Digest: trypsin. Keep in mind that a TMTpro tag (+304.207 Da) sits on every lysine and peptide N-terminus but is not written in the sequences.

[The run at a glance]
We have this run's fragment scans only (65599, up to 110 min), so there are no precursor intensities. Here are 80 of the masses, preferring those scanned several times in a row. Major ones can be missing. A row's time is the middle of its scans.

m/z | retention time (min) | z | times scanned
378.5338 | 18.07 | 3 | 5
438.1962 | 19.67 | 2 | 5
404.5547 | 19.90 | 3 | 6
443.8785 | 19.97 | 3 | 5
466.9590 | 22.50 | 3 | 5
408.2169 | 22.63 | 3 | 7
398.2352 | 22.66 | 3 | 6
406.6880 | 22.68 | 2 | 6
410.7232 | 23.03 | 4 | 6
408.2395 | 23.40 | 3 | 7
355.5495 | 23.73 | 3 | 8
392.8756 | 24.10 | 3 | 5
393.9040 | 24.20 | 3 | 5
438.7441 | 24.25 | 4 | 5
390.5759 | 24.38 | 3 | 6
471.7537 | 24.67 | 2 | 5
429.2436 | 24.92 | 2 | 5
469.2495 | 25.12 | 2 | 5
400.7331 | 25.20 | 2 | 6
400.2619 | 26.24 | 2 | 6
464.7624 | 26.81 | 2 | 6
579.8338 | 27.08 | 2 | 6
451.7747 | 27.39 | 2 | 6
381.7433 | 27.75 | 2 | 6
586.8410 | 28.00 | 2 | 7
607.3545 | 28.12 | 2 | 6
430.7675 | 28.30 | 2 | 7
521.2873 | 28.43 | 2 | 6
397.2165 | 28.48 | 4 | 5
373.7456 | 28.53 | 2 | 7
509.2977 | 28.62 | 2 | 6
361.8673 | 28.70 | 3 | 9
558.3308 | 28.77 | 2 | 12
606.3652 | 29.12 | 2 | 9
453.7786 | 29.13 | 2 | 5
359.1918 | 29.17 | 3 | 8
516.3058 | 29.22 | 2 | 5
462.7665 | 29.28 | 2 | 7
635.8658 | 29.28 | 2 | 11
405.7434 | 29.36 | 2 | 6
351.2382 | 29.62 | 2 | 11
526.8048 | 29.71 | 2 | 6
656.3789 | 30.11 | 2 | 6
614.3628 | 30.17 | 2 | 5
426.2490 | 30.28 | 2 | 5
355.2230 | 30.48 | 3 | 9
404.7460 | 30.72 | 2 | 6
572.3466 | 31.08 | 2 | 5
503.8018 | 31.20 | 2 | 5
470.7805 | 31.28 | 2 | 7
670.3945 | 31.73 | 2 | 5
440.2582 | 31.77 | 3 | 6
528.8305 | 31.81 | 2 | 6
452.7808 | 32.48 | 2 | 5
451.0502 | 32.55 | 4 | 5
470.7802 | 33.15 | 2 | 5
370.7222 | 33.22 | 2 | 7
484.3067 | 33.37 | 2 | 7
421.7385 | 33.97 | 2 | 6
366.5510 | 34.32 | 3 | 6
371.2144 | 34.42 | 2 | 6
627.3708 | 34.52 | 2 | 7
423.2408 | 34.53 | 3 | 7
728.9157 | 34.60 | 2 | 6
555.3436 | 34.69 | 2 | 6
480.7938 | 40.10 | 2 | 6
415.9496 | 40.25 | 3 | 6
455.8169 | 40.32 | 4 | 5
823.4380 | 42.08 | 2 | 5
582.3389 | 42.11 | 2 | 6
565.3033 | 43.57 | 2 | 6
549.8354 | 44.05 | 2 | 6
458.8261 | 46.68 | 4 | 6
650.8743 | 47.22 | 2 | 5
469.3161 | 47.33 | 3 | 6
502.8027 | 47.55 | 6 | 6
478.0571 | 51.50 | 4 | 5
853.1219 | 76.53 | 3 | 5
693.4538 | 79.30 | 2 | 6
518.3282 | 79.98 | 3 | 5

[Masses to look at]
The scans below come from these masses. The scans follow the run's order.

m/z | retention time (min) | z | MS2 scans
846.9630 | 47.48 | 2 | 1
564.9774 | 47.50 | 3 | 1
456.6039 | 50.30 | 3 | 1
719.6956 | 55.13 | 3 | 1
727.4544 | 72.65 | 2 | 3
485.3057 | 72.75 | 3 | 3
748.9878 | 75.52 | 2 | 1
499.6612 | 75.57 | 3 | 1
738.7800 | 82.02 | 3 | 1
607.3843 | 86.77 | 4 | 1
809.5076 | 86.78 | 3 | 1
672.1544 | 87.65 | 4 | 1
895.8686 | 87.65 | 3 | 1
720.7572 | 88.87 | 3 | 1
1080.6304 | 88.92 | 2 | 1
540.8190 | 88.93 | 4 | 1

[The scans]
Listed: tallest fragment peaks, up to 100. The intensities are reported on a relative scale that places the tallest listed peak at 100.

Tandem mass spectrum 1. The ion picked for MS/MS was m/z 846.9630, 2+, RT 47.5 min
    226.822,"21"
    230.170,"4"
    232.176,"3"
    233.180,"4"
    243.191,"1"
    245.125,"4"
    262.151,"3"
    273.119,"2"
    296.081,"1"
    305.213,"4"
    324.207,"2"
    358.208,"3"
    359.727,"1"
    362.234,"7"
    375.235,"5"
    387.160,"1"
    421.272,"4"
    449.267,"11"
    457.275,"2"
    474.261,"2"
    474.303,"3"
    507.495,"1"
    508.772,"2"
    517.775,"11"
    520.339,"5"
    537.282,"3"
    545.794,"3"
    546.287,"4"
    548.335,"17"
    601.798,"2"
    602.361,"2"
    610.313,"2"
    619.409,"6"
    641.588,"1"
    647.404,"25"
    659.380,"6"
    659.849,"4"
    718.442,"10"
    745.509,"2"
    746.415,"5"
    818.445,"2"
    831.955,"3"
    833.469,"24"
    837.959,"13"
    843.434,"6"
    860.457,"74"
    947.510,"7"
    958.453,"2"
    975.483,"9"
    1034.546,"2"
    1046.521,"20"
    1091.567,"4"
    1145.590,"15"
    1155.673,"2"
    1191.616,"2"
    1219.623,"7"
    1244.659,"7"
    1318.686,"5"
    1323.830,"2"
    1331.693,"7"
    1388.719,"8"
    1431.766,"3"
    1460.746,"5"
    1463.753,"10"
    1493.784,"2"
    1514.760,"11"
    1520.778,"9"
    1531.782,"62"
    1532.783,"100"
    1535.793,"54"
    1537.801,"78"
Ion assignments: y8+ 860.457, b4+ 647.404, b6+ 833.469, y10+ 1046.521, b3+ 548.335, y11+ 1145.590, p-H2O++ 837.959, b2+ 449.267, b5+ 718.442, y9+ 975.483, b10+ 1219.623, y13+ 1331.693, y12+ 1244.659, b1+ 362.234, b7+ 947.510, y6+ 659.380, y8-NH3+ 843.434, a4+ 619.409, a3+ 520.339, b11+ 1318.686, y3+ 375.235, y7+ 746.415, intact tag 305.213, a2+ 421.272, y2-NH3+ 245.125, b9+ 1091.567, y3-NH3+ 358.208, y2+ 262.151, y4+ 474.303, b12+ 1431.766, y5+ 602.361, SGQ internal 273.119, b8+ 1034.546, y9-NH3+ 958.453, y4-NH3+ 457.275, NSGQ internal 387.160
Sequence: GSVVADNSGQVLSR
Confidence: 99%

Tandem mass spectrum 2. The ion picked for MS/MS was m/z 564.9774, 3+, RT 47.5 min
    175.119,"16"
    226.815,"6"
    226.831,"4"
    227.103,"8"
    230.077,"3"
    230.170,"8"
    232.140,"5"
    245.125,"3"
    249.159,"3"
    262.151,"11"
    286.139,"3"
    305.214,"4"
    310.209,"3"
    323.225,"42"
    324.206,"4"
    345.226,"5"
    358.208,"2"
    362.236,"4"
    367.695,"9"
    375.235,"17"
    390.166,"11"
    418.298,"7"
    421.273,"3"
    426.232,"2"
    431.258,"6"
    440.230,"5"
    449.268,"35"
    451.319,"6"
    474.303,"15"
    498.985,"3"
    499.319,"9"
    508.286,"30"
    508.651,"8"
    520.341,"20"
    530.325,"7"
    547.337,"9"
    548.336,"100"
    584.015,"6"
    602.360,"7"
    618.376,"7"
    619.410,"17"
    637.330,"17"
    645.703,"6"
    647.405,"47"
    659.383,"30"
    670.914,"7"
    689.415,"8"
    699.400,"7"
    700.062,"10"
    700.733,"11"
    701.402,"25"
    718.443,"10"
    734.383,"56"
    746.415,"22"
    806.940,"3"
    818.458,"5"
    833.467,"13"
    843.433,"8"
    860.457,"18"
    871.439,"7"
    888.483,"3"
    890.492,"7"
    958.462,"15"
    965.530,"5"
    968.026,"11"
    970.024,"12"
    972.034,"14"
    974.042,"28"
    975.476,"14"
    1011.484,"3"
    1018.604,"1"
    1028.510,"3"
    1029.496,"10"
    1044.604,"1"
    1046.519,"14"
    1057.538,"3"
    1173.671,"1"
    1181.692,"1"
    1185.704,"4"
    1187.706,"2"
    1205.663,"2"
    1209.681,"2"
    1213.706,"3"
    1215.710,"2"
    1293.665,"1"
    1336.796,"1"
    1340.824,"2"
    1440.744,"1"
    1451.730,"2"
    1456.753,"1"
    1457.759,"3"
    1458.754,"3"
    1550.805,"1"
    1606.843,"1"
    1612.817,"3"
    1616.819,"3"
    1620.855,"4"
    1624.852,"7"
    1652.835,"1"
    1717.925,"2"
Same neutral mass as scan 1, at another charge and at about the same time. Shared peaks include that scan's y3+, y4+, y5+, y6+, y7+, y8+, y9+ and y10+.
Ion assignments: b3+ 548.336, b4+ 647.405, b2+ 449.268, y6+ 659.383, y7+ 746.415, a3+ 520.341, y8+ 860.457, y3+ 375.235, a4+ 619.410, y1+ 175.119, y4+ 474.303, y9-NH3+ 958.462, y9+ 975.476, y10+ 1046.519, b6+ 833.467, y2+ 262.151, b5+ 718.443, y10-NH3+ 1029.496, y8-NH3+ 843.433, y5+ 602.360, b3-H2O+ 530.325, b2-H2O+ 431.258, intact tag 305.214, b1+ 362.236, DN internal 230.077, a2+ 421.273, VAD internal 286.139, y10-H2O+ 1028.510, y2-NH3+ 245.125, y3-NH3+ 358.208
Sequence: GSVVADNSGQVLSR
Confidence: 99%

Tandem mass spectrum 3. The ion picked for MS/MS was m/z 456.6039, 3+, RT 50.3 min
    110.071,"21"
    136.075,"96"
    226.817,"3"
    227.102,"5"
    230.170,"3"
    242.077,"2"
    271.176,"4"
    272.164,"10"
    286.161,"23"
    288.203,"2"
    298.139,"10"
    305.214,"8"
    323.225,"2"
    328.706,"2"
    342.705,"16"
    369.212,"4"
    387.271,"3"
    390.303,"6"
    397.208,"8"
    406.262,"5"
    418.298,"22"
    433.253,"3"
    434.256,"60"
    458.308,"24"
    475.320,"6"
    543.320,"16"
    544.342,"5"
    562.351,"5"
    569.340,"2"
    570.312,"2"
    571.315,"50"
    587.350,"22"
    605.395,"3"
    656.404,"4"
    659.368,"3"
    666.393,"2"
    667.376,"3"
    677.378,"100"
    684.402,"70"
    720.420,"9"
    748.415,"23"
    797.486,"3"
Ion assignments: b3+ 684.402, b1+ 434.256, b2+ 571.315, y4+ 458.308, b2++ 286.161, y5+ 587.350, Imm-H 110.071, b3++ 342.705, a2+ 543.320, PEA internal 298.139, PEAV internal 397.208, intact tag 305.214, a1+ 406.262, PE internal 227.102, y2-NH3+ 271.176, a3+ 656.404, y7+ 797.486, y3+ 387.271, y6-NH3+ 667.376, y5-H2O+ 569.340, b3-H2O+ 666.393, y2+ 288.203
Sequence: EHLPEAVIR
Confidence: 60%
Not ruled out: EHIPEAVIR - 35%

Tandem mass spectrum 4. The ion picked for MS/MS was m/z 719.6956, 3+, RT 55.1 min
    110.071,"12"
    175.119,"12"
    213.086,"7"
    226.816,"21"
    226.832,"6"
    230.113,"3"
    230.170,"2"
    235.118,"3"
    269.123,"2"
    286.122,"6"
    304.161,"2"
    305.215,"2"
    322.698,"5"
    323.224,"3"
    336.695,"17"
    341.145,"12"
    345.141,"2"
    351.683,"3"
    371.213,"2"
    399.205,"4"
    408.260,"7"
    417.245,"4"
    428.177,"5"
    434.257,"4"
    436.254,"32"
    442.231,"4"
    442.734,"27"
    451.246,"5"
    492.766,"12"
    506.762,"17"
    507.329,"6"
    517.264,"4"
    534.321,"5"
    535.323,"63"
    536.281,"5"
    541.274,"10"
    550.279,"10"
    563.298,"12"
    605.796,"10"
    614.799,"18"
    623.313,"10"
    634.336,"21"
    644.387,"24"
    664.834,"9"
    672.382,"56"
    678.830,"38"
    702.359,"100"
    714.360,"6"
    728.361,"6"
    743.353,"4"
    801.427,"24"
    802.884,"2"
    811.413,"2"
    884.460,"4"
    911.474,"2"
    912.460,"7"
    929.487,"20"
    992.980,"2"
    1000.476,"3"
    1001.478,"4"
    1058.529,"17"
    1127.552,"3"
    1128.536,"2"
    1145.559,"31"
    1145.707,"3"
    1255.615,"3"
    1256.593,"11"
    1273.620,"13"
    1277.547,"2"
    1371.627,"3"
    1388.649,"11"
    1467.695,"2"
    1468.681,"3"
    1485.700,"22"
Ion assignments: y6+ 702.359, b2+ 535.323, b3+ 672.382, b9++ 678.830, b1+ 436.254, y10+ 1145.559, b5++ 442.734, a3+ 644.387, y7+ 801.427, y13+ 1485.700, y8+ 929.487, b8++ 614.799, y9+ 1058.529, b3++ 336.695, b6++ 506.762, y11+ 1273.620, Imm-H 110.071, y1+ 175.119, PDQ internal 341.145, y11-NH3+ 1256.593, y12+ 1388.649, b7-H2O++ 541.274, b8-H2O++ 605.796, b7++ 550.279, PD internal 213.086, y8-NH3+ 912.460, a1+ 408.260, PGM internal 286.122, a2+ 507.329, b10++ 728.361, PDQS internal 428.177, y3+ 417.245, y13++ 743.353, PGMI internal 399.205, b5+ 884.460, y11-H2O+ 1255.615, y13-NH3+ 1468.681, y6++ 351.683, y12-NH3+ 1371.627, HP internal 235.118, y10-H2O+ 1127.552, y13-H2O+ 1467.695, intact tag 305.215, y14-H2O++ 802.884, y2+ 304.161, QSE internal 345.141, y10-NH3+ 1128.536, y8-H2O+ 911.474
Sequence: MVHPDQSEQVPGMIER
Confidence: 99%

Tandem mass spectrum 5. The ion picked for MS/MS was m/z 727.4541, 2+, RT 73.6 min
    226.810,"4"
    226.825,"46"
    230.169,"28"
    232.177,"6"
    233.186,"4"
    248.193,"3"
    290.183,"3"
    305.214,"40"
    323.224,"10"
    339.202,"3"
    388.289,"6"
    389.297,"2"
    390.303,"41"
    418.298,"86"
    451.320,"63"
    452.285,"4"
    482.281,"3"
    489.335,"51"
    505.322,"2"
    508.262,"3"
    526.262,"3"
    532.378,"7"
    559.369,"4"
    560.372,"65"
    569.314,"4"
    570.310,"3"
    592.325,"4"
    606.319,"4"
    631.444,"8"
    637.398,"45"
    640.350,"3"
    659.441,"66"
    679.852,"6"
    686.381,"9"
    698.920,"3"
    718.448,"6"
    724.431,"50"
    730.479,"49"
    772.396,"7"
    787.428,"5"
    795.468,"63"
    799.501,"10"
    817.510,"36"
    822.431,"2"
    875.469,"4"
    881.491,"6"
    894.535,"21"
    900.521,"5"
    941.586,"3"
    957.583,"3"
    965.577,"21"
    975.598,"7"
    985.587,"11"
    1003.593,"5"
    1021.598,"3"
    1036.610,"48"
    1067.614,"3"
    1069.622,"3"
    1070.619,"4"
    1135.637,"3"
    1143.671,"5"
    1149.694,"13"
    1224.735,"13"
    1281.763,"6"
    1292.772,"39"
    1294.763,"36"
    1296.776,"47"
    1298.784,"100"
Ion assignments: b1+ 418.298, b4+ 659.441, b3+ 560.372, y1+ 451.320, y4+ 795.468, b2+ 489.335, y3+ 724.431, b5+ 730.479, y7+ 1036.610, y2+ 637.398, a1+ 390.303, intact tag 305.214, b6+ 817.510, y5+ 894.535, y6+ 965.577, b7-H2O+ 985.587, b6-H2O+ 799.501, a4+ 631.444, a3+ 532.378, a7+ 975.598, p-H2O++ 718.448, b7+ 1003.593
Sequence: IAAVASWK
Confidence: 99%

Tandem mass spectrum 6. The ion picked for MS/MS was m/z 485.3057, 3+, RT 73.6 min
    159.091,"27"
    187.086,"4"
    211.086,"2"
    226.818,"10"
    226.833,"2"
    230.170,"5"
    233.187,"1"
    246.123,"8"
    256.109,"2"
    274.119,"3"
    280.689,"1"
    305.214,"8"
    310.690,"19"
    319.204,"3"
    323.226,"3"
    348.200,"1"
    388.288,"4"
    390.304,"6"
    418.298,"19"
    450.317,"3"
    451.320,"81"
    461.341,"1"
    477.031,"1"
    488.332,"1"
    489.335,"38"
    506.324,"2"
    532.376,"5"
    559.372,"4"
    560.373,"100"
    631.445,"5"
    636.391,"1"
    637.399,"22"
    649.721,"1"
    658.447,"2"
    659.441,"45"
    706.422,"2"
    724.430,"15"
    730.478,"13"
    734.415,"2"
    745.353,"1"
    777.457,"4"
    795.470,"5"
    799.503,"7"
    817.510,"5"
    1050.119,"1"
Same neutral mass as scan 5, at another charge and at about the same time. Shared peaks include that scan's b3+, b4+, b5+, b6+, y1+, y2+, y3+ and y4+.
Ion assignments: b3+ 560.373, y1+ 451.320, b4+ 659.441, b2+ 489.335, Imm-W 159.091, y2+ 637.399, y2-NH3++ 310.690, b1+ 418.298, y3+ 724.430, b5+ 730.478, SW-CO internal 246.123, intact tag 305.214, b6-H2O+ 799.503, a1+ 390.304, b6+ 817.510, y4+ 795.470, a4+ 631.445, a3+ 532.376, y4-H2O+ 777.457, SW internal 274.119, y2++ 319.204, SW-H2O internal 256.109, y3-H2O+ 706.422, a2+ 461.341
Sequence: IAAVASWK
Confidence: 99%

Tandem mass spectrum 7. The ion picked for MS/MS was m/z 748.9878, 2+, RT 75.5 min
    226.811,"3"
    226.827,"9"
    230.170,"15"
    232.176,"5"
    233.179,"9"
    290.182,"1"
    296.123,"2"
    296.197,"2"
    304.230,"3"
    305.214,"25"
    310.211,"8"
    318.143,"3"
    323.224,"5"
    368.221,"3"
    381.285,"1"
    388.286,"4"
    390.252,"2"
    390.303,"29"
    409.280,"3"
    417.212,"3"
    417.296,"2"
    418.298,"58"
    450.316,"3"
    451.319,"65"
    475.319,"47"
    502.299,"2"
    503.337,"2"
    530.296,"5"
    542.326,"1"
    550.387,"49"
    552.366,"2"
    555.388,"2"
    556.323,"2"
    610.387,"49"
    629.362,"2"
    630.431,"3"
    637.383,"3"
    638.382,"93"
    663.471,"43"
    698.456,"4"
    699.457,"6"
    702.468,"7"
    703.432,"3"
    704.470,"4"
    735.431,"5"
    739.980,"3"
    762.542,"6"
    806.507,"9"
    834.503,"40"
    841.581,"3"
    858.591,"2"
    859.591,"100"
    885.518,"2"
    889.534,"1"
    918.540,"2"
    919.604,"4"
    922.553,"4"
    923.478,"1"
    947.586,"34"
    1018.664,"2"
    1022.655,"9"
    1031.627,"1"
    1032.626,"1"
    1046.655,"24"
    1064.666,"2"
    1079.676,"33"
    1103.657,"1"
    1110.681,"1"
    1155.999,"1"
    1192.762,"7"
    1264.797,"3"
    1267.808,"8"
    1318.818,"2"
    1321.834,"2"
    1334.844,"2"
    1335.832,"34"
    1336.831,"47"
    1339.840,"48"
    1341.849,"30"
Ion assignments: y5+ 859.591, b3+ 638.382, y1+ 451.319, b1+ 418.298, a3+ 610.387, y2+ 550.387, b2+ 475.319, y3+ 663.471, b5+ 834.503, b6+ 947.586, y7+ 1079.676, a1+ 390.303, intact tag 305.214, b7+ 1046.655, y6+ 1022.655, a5+ 806.507, PVI internal 310.211, y4+ 762.542, b4+ 735.431, PVIV internal 409.280, GYP internal 318.143, p-H2O++ 739.980, GYPV internal 417.212, a7+ 1018.664
Sequence: IGYPVIVK
Confidence: 99%

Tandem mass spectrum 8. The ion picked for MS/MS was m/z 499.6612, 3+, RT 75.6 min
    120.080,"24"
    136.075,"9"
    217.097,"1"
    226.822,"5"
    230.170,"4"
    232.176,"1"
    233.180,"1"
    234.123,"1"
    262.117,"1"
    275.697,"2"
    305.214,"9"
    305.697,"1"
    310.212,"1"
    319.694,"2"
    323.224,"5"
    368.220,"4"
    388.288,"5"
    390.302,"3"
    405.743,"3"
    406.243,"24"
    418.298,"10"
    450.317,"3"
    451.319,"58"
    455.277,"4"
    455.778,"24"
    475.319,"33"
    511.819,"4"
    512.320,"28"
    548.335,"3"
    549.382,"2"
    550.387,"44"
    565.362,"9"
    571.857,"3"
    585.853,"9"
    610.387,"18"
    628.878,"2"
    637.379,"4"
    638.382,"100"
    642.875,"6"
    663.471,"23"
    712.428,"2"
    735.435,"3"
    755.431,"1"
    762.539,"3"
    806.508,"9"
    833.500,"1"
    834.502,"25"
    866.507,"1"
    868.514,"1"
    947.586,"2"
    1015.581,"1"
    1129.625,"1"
The same neutral mass as scan 7, in a different charge state and at about the same time. Recurring here: that scan's b3+, b4+, b5+, b6+, y1+, y2+, y3+ and y4+.
Ion assignments: b3+ 638.382, y1+ 451.319, y2+ 550.387, b2+ 475.319, b5+ 834.502, y3+ 663.471, a3+ 610.387, b1+ 418.298, Imm-Y 136.075, intact tag 305.214, a5+ 806.508, y4+ 762.539, b4+ 735.435, a1+ 390.302, b6+ 947.586, y2++ 275.697, PVI internal 310.212
Sequence: IGYPVIVK
Confidence: 99%

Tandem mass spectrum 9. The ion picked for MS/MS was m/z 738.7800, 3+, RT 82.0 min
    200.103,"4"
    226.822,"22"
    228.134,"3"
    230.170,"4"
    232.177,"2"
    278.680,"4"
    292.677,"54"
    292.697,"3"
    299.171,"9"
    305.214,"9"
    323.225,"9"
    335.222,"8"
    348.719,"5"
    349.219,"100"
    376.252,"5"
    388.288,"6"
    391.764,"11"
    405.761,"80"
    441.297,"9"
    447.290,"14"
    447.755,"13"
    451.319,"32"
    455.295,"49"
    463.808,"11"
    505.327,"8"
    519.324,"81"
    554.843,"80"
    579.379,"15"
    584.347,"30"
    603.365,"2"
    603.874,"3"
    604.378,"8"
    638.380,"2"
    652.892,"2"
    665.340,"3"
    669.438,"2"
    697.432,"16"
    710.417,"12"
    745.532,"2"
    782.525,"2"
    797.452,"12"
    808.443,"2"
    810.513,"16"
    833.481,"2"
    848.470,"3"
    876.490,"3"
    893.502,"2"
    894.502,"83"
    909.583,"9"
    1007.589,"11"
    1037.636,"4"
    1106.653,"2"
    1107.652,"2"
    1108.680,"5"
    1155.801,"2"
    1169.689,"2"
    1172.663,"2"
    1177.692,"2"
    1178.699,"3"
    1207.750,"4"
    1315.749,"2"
Ion assignments: b4++ 349.219, y5+ 894.502, b7++ 519.324, b5++ 405.761, b8++ 554.843, b3++ 292.677, b6++ 455.295, y1+ 451.319, b3+ 584.347, b4+ 697.432, b5+ 810.513, y2+ 579.379, b2+ 447.290, y5++ 447.755, y3+ 710.417, y4+ 797.452, y6+ 1007.589, b6+ 909.583, VQA internal 299.171, intact tag 305.214, b9++ 604.378, b8+ 1108.680, b1+ 376.252, QA internal 200.103, b7+ 1037.636, b9+ 1207.750, VQ internal 228.134, y5-H2O+ 876.490, a4+ 669.438, y7+ iso1 1107.652, y7+ 1106.653, a5+ 782.525, y8+ 1177.692
Sequence: AAHLLVQAVLPSMQK
Confidence: 99%

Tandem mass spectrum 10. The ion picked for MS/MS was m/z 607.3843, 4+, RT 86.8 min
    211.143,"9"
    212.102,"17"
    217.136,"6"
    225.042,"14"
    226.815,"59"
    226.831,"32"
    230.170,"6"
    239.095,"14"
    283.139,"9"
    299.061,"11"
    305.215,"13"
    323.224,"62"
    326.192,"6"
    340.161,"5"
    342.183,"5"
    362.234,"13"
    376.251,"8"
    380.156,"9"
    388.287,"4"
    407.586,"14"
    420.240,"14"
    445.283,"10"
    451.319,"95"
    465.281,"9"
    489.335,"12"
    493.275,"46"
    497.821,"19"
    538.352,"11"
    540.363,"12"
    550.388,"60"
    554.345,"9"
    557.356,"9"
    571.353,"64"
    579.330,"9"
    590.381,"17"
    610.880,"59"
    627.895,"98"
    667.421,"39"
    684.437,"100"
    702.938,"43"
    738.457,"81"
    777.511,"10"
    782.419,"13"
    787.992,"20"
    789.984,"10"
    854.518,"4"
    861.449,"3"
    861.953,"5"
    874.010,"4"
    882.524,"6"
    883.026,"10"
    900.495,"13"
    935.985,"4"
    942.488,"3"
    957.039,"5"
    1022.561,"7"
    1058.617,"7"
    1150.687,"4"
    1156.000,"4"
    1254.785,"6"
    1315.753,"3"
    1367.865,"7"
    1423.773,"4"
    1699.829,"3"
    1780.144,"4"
Ion assignments: b6++ 684.437, b5++ 627.895, y1+ 451.319, b4++ 571.353, y2+ 550.388, b3++ 497.821, intact tag 305.215, b11++ iso1 883.026, y5+ 777.511, b8++ 789.984, PNA internal 283.139, b6+ 1367.865, b11++ 882.524, b5+ 1254.785, PNAG internal 340.161, b11-NH3++ 874.010
Sequence: KAWFLLPNAGGLVK
Confidence: 95%

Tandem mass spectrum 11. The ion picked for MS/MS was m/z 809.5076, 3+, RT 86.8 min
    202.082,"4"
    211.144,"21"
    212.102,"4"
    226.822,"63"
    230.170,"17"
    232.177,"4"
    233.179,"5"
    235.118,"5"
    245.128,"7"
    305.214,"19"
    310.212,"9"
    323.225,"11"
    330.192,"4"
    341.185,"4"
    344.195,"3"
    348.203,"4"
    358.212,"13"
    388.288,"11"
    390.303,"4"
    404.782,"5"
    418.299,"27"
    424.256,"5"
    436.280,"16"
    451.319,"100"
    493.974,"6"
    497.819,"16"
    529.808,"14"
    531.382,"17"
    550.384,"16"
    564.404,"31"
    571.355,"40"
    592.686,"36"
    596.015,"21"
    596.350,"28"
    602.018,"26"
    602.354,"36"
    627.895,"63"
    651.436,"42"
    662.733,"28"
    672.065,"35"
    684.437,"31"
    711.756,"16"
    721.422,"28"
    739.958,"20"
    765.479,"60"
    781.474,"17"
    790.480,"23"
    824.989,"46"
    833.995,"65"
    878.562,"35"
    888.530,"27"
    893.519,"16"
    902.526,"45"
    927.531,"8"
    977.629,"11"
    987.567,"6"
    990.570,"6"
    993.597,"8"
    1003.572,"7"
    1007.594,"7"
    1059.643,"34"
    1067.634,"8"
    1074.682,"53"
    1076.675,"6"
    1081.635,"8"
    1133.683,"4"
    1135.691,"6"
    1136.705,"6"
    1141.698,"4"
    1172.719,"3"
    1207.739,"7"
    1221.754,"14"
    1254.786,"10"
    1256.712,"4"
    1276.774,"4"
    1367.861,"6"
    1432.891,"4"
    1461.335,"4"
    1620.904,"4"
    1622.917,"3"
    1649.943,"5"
The same neutral mass as scan 10, in a different charge state and at about the same time. Recurring here: scan 10's b3++, b4++, b5+, b5++, b6+, b6++, y1+ and y2+.
Ion assignments: y1+ 451.319, b5++ 627.895, b4++ 571.355, y8+ 1059.643, b6++ 684.437, intact tag 305.214, b8-NH3++ 781.474, y2+ 550.384, b3++ 497.819, b5+ 1254.786, b6+ 1367.861, b2++ 404.782, b4+ 1141.698, y11+ 1432.891, y9+ 1172.719
Sequence: KAWFLLPNAGGLVK
Confidence: 80%

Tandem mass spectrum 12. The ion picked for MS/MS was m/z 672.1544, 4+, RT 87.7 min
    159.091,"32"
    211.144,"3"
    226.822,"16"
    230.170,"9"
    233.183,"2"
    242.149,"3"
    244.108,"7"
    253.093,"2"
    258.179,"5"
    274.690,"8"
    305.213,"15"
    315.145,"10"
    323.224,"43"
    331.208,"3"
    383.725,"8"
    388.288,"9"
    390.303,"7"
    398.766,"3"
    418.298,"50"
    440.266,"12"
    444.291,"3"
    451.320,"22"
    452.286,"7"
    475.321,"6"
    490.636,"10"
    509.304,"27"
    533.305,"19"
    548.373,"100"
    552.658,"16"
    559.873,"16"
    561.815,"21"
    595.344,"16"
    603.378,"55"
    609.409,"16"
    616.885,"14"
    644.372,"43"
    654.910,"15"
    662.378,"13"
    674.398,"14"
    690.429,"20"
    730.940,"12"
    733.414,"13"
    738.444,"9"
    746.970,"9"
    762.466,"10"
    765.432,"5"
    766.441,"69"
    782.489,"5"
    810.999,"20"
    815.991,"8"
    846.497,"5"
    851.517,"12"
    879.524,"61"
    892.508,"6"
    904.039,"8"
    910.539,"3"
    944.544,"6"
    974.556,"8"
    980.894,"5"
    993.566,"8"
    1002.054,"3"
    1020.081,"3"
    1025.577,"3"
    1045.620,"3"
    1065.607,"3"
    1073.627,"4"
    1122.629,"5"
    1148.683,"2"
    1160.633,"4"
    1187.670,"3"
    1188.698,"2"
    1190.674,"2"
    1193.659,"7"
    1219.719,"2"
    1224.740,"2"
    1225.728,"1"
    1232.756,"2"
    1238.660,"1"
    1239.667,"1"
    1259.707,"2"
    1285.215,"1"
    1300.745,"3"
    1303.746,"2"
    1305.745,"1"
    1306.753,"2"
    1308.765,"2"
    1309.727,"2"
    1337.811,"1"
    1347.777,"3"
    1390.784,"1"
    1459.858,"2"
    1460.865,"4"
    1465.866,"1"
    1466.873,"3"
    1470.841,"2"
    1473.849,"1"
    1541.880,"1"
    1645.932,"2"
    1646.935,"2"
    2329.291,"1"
Ion assignments: y2+ 548.373, b4+ 766.441, b5+ 879.524, b3+ 603.378, b1+ 418.298, Imm-W 159.091, y1+ 451.320, y7++ 690.429, y10++ 810.999, y6++ 654.910, intact tag 305.213, ANKD internal 733.414, NKD internal 662.378, y4+ 762.466, WGA internal 315.145, a4+ 738.444, y8++ 746.970, y2++ 274.690, y11++ 904.039, b8+ 1193.659, a1+ 390.303, WG internal 244.108, b2+ 475.321, y9++ 782.489, b7+ 1122.629, GAL internal 242.149, b13++ 1020.081, b6+ 1065.607, b9+ 1306.753
Sequence: IGQYLWGALANKDVPK
Confidence: 99%

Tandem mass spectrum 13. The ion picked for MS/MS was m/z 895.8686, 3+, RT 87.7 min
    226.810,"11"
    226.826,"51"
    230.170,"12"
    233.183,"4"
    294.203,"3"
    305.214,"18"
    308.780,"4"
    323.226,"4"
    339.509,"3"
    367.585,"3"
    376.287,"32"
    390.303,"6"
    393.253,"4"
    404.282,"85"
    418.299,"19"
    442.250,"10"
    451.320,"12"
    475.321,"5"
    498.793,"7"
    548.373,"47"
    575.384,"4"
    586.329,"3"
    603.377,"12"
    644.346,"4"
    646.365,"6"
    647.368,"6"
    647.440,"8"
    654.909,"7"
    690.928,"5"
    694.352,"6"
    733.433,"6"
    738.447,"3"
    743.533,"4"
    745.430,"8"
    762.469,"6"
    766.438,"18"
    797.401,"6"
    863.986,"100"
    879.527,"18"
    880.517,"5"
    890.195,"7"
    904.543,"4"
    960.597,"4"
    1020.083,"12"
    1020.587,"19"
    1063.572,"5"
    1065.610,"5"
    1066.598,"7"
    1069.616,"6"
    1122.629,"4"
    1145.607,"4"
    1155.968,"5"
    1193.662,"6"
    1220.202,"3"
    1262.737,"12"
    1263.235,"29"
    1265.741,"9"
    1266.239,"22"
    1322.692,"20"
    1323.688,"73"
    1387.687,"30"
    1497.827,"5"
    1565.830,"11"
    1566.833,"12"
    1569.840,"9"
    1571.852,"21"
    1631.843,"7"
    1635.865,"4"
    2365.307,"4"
Same neutral mass as scan 12, at another charge and at about the same time. The peaks in common include scan 12's b6+, b7+, b8+, b13++, y1+, y2+, y4+ and y6++.
Ion assignments: y2+ 548.373, b13++ iso1 1020.587, b1+ 418.299, b4+ 766.438, intact tag 305.214, b5+ 879.527, b13++ 1020.083, b3+ 603.377, y1+ 451.320, y3+ 647.440, y6++ 654.909, p-NH3+++ 890.195, b8+ 1193.662, a1+ 390.303, b14++ 1069.616, y4+ 762.469, b6+ 1065.610, b2+ 475.321, b7+ 1122.629, a3+ 575.384, a4+ 738.447
Sequence: IGQYLWGALANKDVPK
Confidence: 99%

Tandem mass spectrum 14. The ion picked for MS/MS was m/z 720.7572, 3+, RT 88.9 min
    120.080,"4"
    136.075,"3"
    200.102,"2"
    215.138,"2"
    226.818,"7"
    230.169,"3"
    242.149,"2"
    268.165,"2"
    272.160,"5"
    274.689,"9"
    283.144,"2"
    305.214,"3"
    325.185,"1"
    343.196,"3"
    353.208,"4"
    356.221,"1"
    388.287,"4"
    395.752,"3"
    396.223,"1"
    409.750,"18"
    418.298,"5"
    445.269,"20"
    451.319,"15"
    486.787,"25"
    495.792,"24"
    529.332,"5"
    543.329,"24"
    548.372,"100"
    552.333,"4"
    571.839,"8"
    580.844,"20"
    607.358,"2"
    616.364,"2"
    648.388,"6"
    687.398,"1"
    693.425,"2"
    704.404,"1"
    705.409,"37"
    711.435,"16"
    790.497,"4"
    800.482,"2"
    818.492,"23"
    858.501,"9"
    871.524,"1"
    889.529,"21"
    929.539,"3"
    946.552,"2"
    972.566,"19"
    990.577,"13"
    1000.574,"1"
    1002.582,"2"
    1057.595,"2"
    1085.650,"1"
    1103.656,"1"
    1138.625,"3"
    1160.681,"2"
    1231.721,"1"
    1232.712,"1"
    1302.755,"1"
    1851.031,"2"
Ion assignments: y2+ 548.372, b4+ 705.409, b5+ 818.492, b6+ 889.529, b7-H2O+ 972.566, y3+ 711.435, y1+ 451.319, b7+ 990.577, y2++ 274.689, y4+ 858.501, b3+ 648.388, TLG internal 272.160, b1+ 418.298, a5+ 790.497, Imm-F 120.080, y5+ 929.539, Imm-Y 136.075, GIAT internal 343.196, intact tag 305.214, y7+ 1057.595, b9+ 1160.681, GAA internal 200.102, GIA internal 242.149, y3-H2O+ 693.425, b5-H2O+ 800.482, TL internal 215.138, y6+ 1000.574, b8+ 1103.656, b11+ 1302.755, y3++ 356.221, b8-H2O+ 1085.650, b10+ 1231.721, b4-H2O+ 687.398, b6-H2O+ 871.524
Sequence: LTEGIATLGAAFYPK
Confidence: 99%

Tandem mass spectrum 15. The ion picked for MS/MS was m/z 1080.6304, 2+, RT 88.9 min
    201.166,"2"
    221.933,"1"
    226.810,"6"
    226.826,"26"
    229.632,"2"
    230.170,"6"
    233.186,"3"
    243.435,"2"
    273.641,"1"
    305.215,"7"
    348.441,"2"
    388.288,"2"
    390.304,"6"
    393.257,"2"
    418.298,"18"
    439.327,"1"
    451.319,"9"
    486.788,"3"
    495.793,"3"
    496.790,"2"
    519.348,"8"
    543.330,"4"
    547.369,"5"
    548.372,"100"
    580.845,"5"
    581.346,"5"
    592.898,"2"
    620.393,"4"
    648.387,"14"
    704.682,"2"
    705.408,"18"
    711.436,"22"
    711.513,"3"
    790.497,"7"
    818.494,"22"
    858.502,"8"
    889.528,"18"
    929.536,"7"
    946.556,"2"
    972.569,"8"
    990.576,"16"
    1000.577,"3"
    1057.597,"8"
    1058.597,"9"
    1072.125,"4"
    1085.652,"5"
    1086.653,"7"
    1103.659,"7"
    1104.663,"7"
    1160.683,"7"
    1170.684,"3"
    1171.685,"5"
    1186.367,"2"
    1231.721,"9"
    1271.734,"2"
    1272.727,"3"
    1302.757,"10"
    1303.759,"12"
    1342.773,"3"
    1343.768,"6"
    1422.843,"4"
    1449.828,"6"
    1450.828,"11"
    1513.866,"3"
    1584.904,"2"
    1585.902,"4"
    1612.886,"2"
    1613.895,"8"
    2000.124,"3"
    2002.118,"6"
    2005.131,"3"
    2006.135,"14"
Same neutral mass as scan 14, at another charge and at about the same time. The peaks in common include scan 14's b11+, y1+, y2+, y3+, y4+, y5+, y6+ and y7+.
Ion assignments: y2+ 548.372, y3+ 711.436, b5+ 818.494, b6+ 889.528, b1+ 418.298, b4+ 705.408, b7+ 990.576, b3+ 648.387, b11+ iso1 1303.759, b12+ iso1 1450.828, b11+ 1302.757, y7+ iso1 1058.597, y1+ 451.319, b10+ 1231.721, y4+ 858.502, b2+ 519.348, y7+ 1057.597, b7-H2O+ 972.569, y5+ 929.536, b9+ 1160.683, intact tag 305.215, a5+ 790.497, b8+ 1103.659, b8+ iso1 1104.663, b12+ 1449.828, a1+ 390.304, b8-H2O+ 1085.652, p-NH3++ 1072.125, a3+ 620.393, y10+ 1342.773, y6+ 1000.577, y8+ 1170.684, y9+ iso1 1272.727, y9+ 1271.734, b13+ 1612.886
Sequence: LTEGIATLGAAFYPK
Confidence: 99%

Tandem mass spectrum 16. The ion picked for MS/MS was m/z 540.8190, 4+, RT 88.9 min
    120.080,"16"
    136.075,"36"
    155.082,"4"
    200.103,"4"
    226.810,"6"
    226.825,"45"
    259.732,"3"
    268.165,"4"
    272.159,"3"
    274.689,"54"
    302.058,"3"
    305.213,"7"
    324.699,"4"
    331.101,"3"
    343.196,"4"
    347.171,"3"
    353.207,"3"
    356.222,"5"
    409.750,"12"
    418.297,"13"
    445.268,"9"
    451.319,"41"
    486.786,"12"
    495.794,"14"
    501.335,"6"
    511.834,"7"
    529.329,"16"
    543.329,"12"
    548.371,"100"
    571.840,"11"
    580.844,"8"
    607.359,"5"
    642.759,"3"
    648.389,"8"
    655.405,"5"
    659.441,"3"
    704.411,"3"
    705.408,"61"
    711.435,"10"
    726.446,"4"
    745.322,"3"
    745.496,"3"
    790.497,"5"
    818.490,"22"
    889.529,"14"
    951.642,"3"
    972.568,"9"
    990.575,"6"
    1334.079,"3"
The same neutral mass as scan 15, in a different charge state and at about the same time. Shared peaks include that scan's b3+, b4+, b5+, b6+, b7+, y1+, y2+ and y3+.
Ion assignments: y2+ 548.371, b4+ 705.408, y2++ 274.689, y1+ 451.319, Imm-Y 136.075, b5+ 818.490, Imm-F 120.080, b6+ 889.529, b1+ 418.297, y3+ 711.435, b7-H2O+ 972.568, b3+ 648.389, intact tag 305.213, b2-H2O+ 501.335, b7+ 990.575, y3++ 356.222, a5+ 790.497, GIAT internal 343.196, GAA internal 200.103, TLG internal 272.159, GAAF internal 347.171
Sequence: LTEGIATLGAAFYPK
Confidence: 99%

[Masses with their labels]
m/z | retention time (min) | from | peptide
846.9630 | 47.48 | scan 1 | GSVVADNSGQVLSR
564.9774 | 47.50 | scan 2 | GSVVADNSGQVLSR
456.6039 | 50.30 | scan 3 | EHLPEAVIR (I or L uncertain)
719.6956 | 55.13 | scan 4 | MVHPDQSEQVPGMIER
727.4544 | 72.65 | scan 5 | IAAVASWK
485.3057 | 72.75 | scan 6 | IAAVASWK
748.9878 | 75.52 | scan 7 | IGYPVIVK
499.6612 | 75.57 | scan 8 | IGYPVIVK
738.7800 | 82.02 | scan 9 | AAHLLVQAVLPSMQK
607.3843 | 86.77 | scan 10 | KAWFLLPNAGGLVK
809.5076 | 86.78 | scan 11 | KAWFLLPNAGGLVK (uncertain)
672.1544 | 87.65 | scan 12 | IGQYLWGALANKDVPK
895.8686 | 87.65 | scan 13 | IGQYLWGALANKDVPK
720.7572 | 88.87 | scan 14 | LTEGIATLGAAFYPK
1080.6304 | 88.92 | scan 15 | LTEGIATLGAAFYPK
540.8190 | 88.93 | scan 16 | LTEGIATLGAAFYPK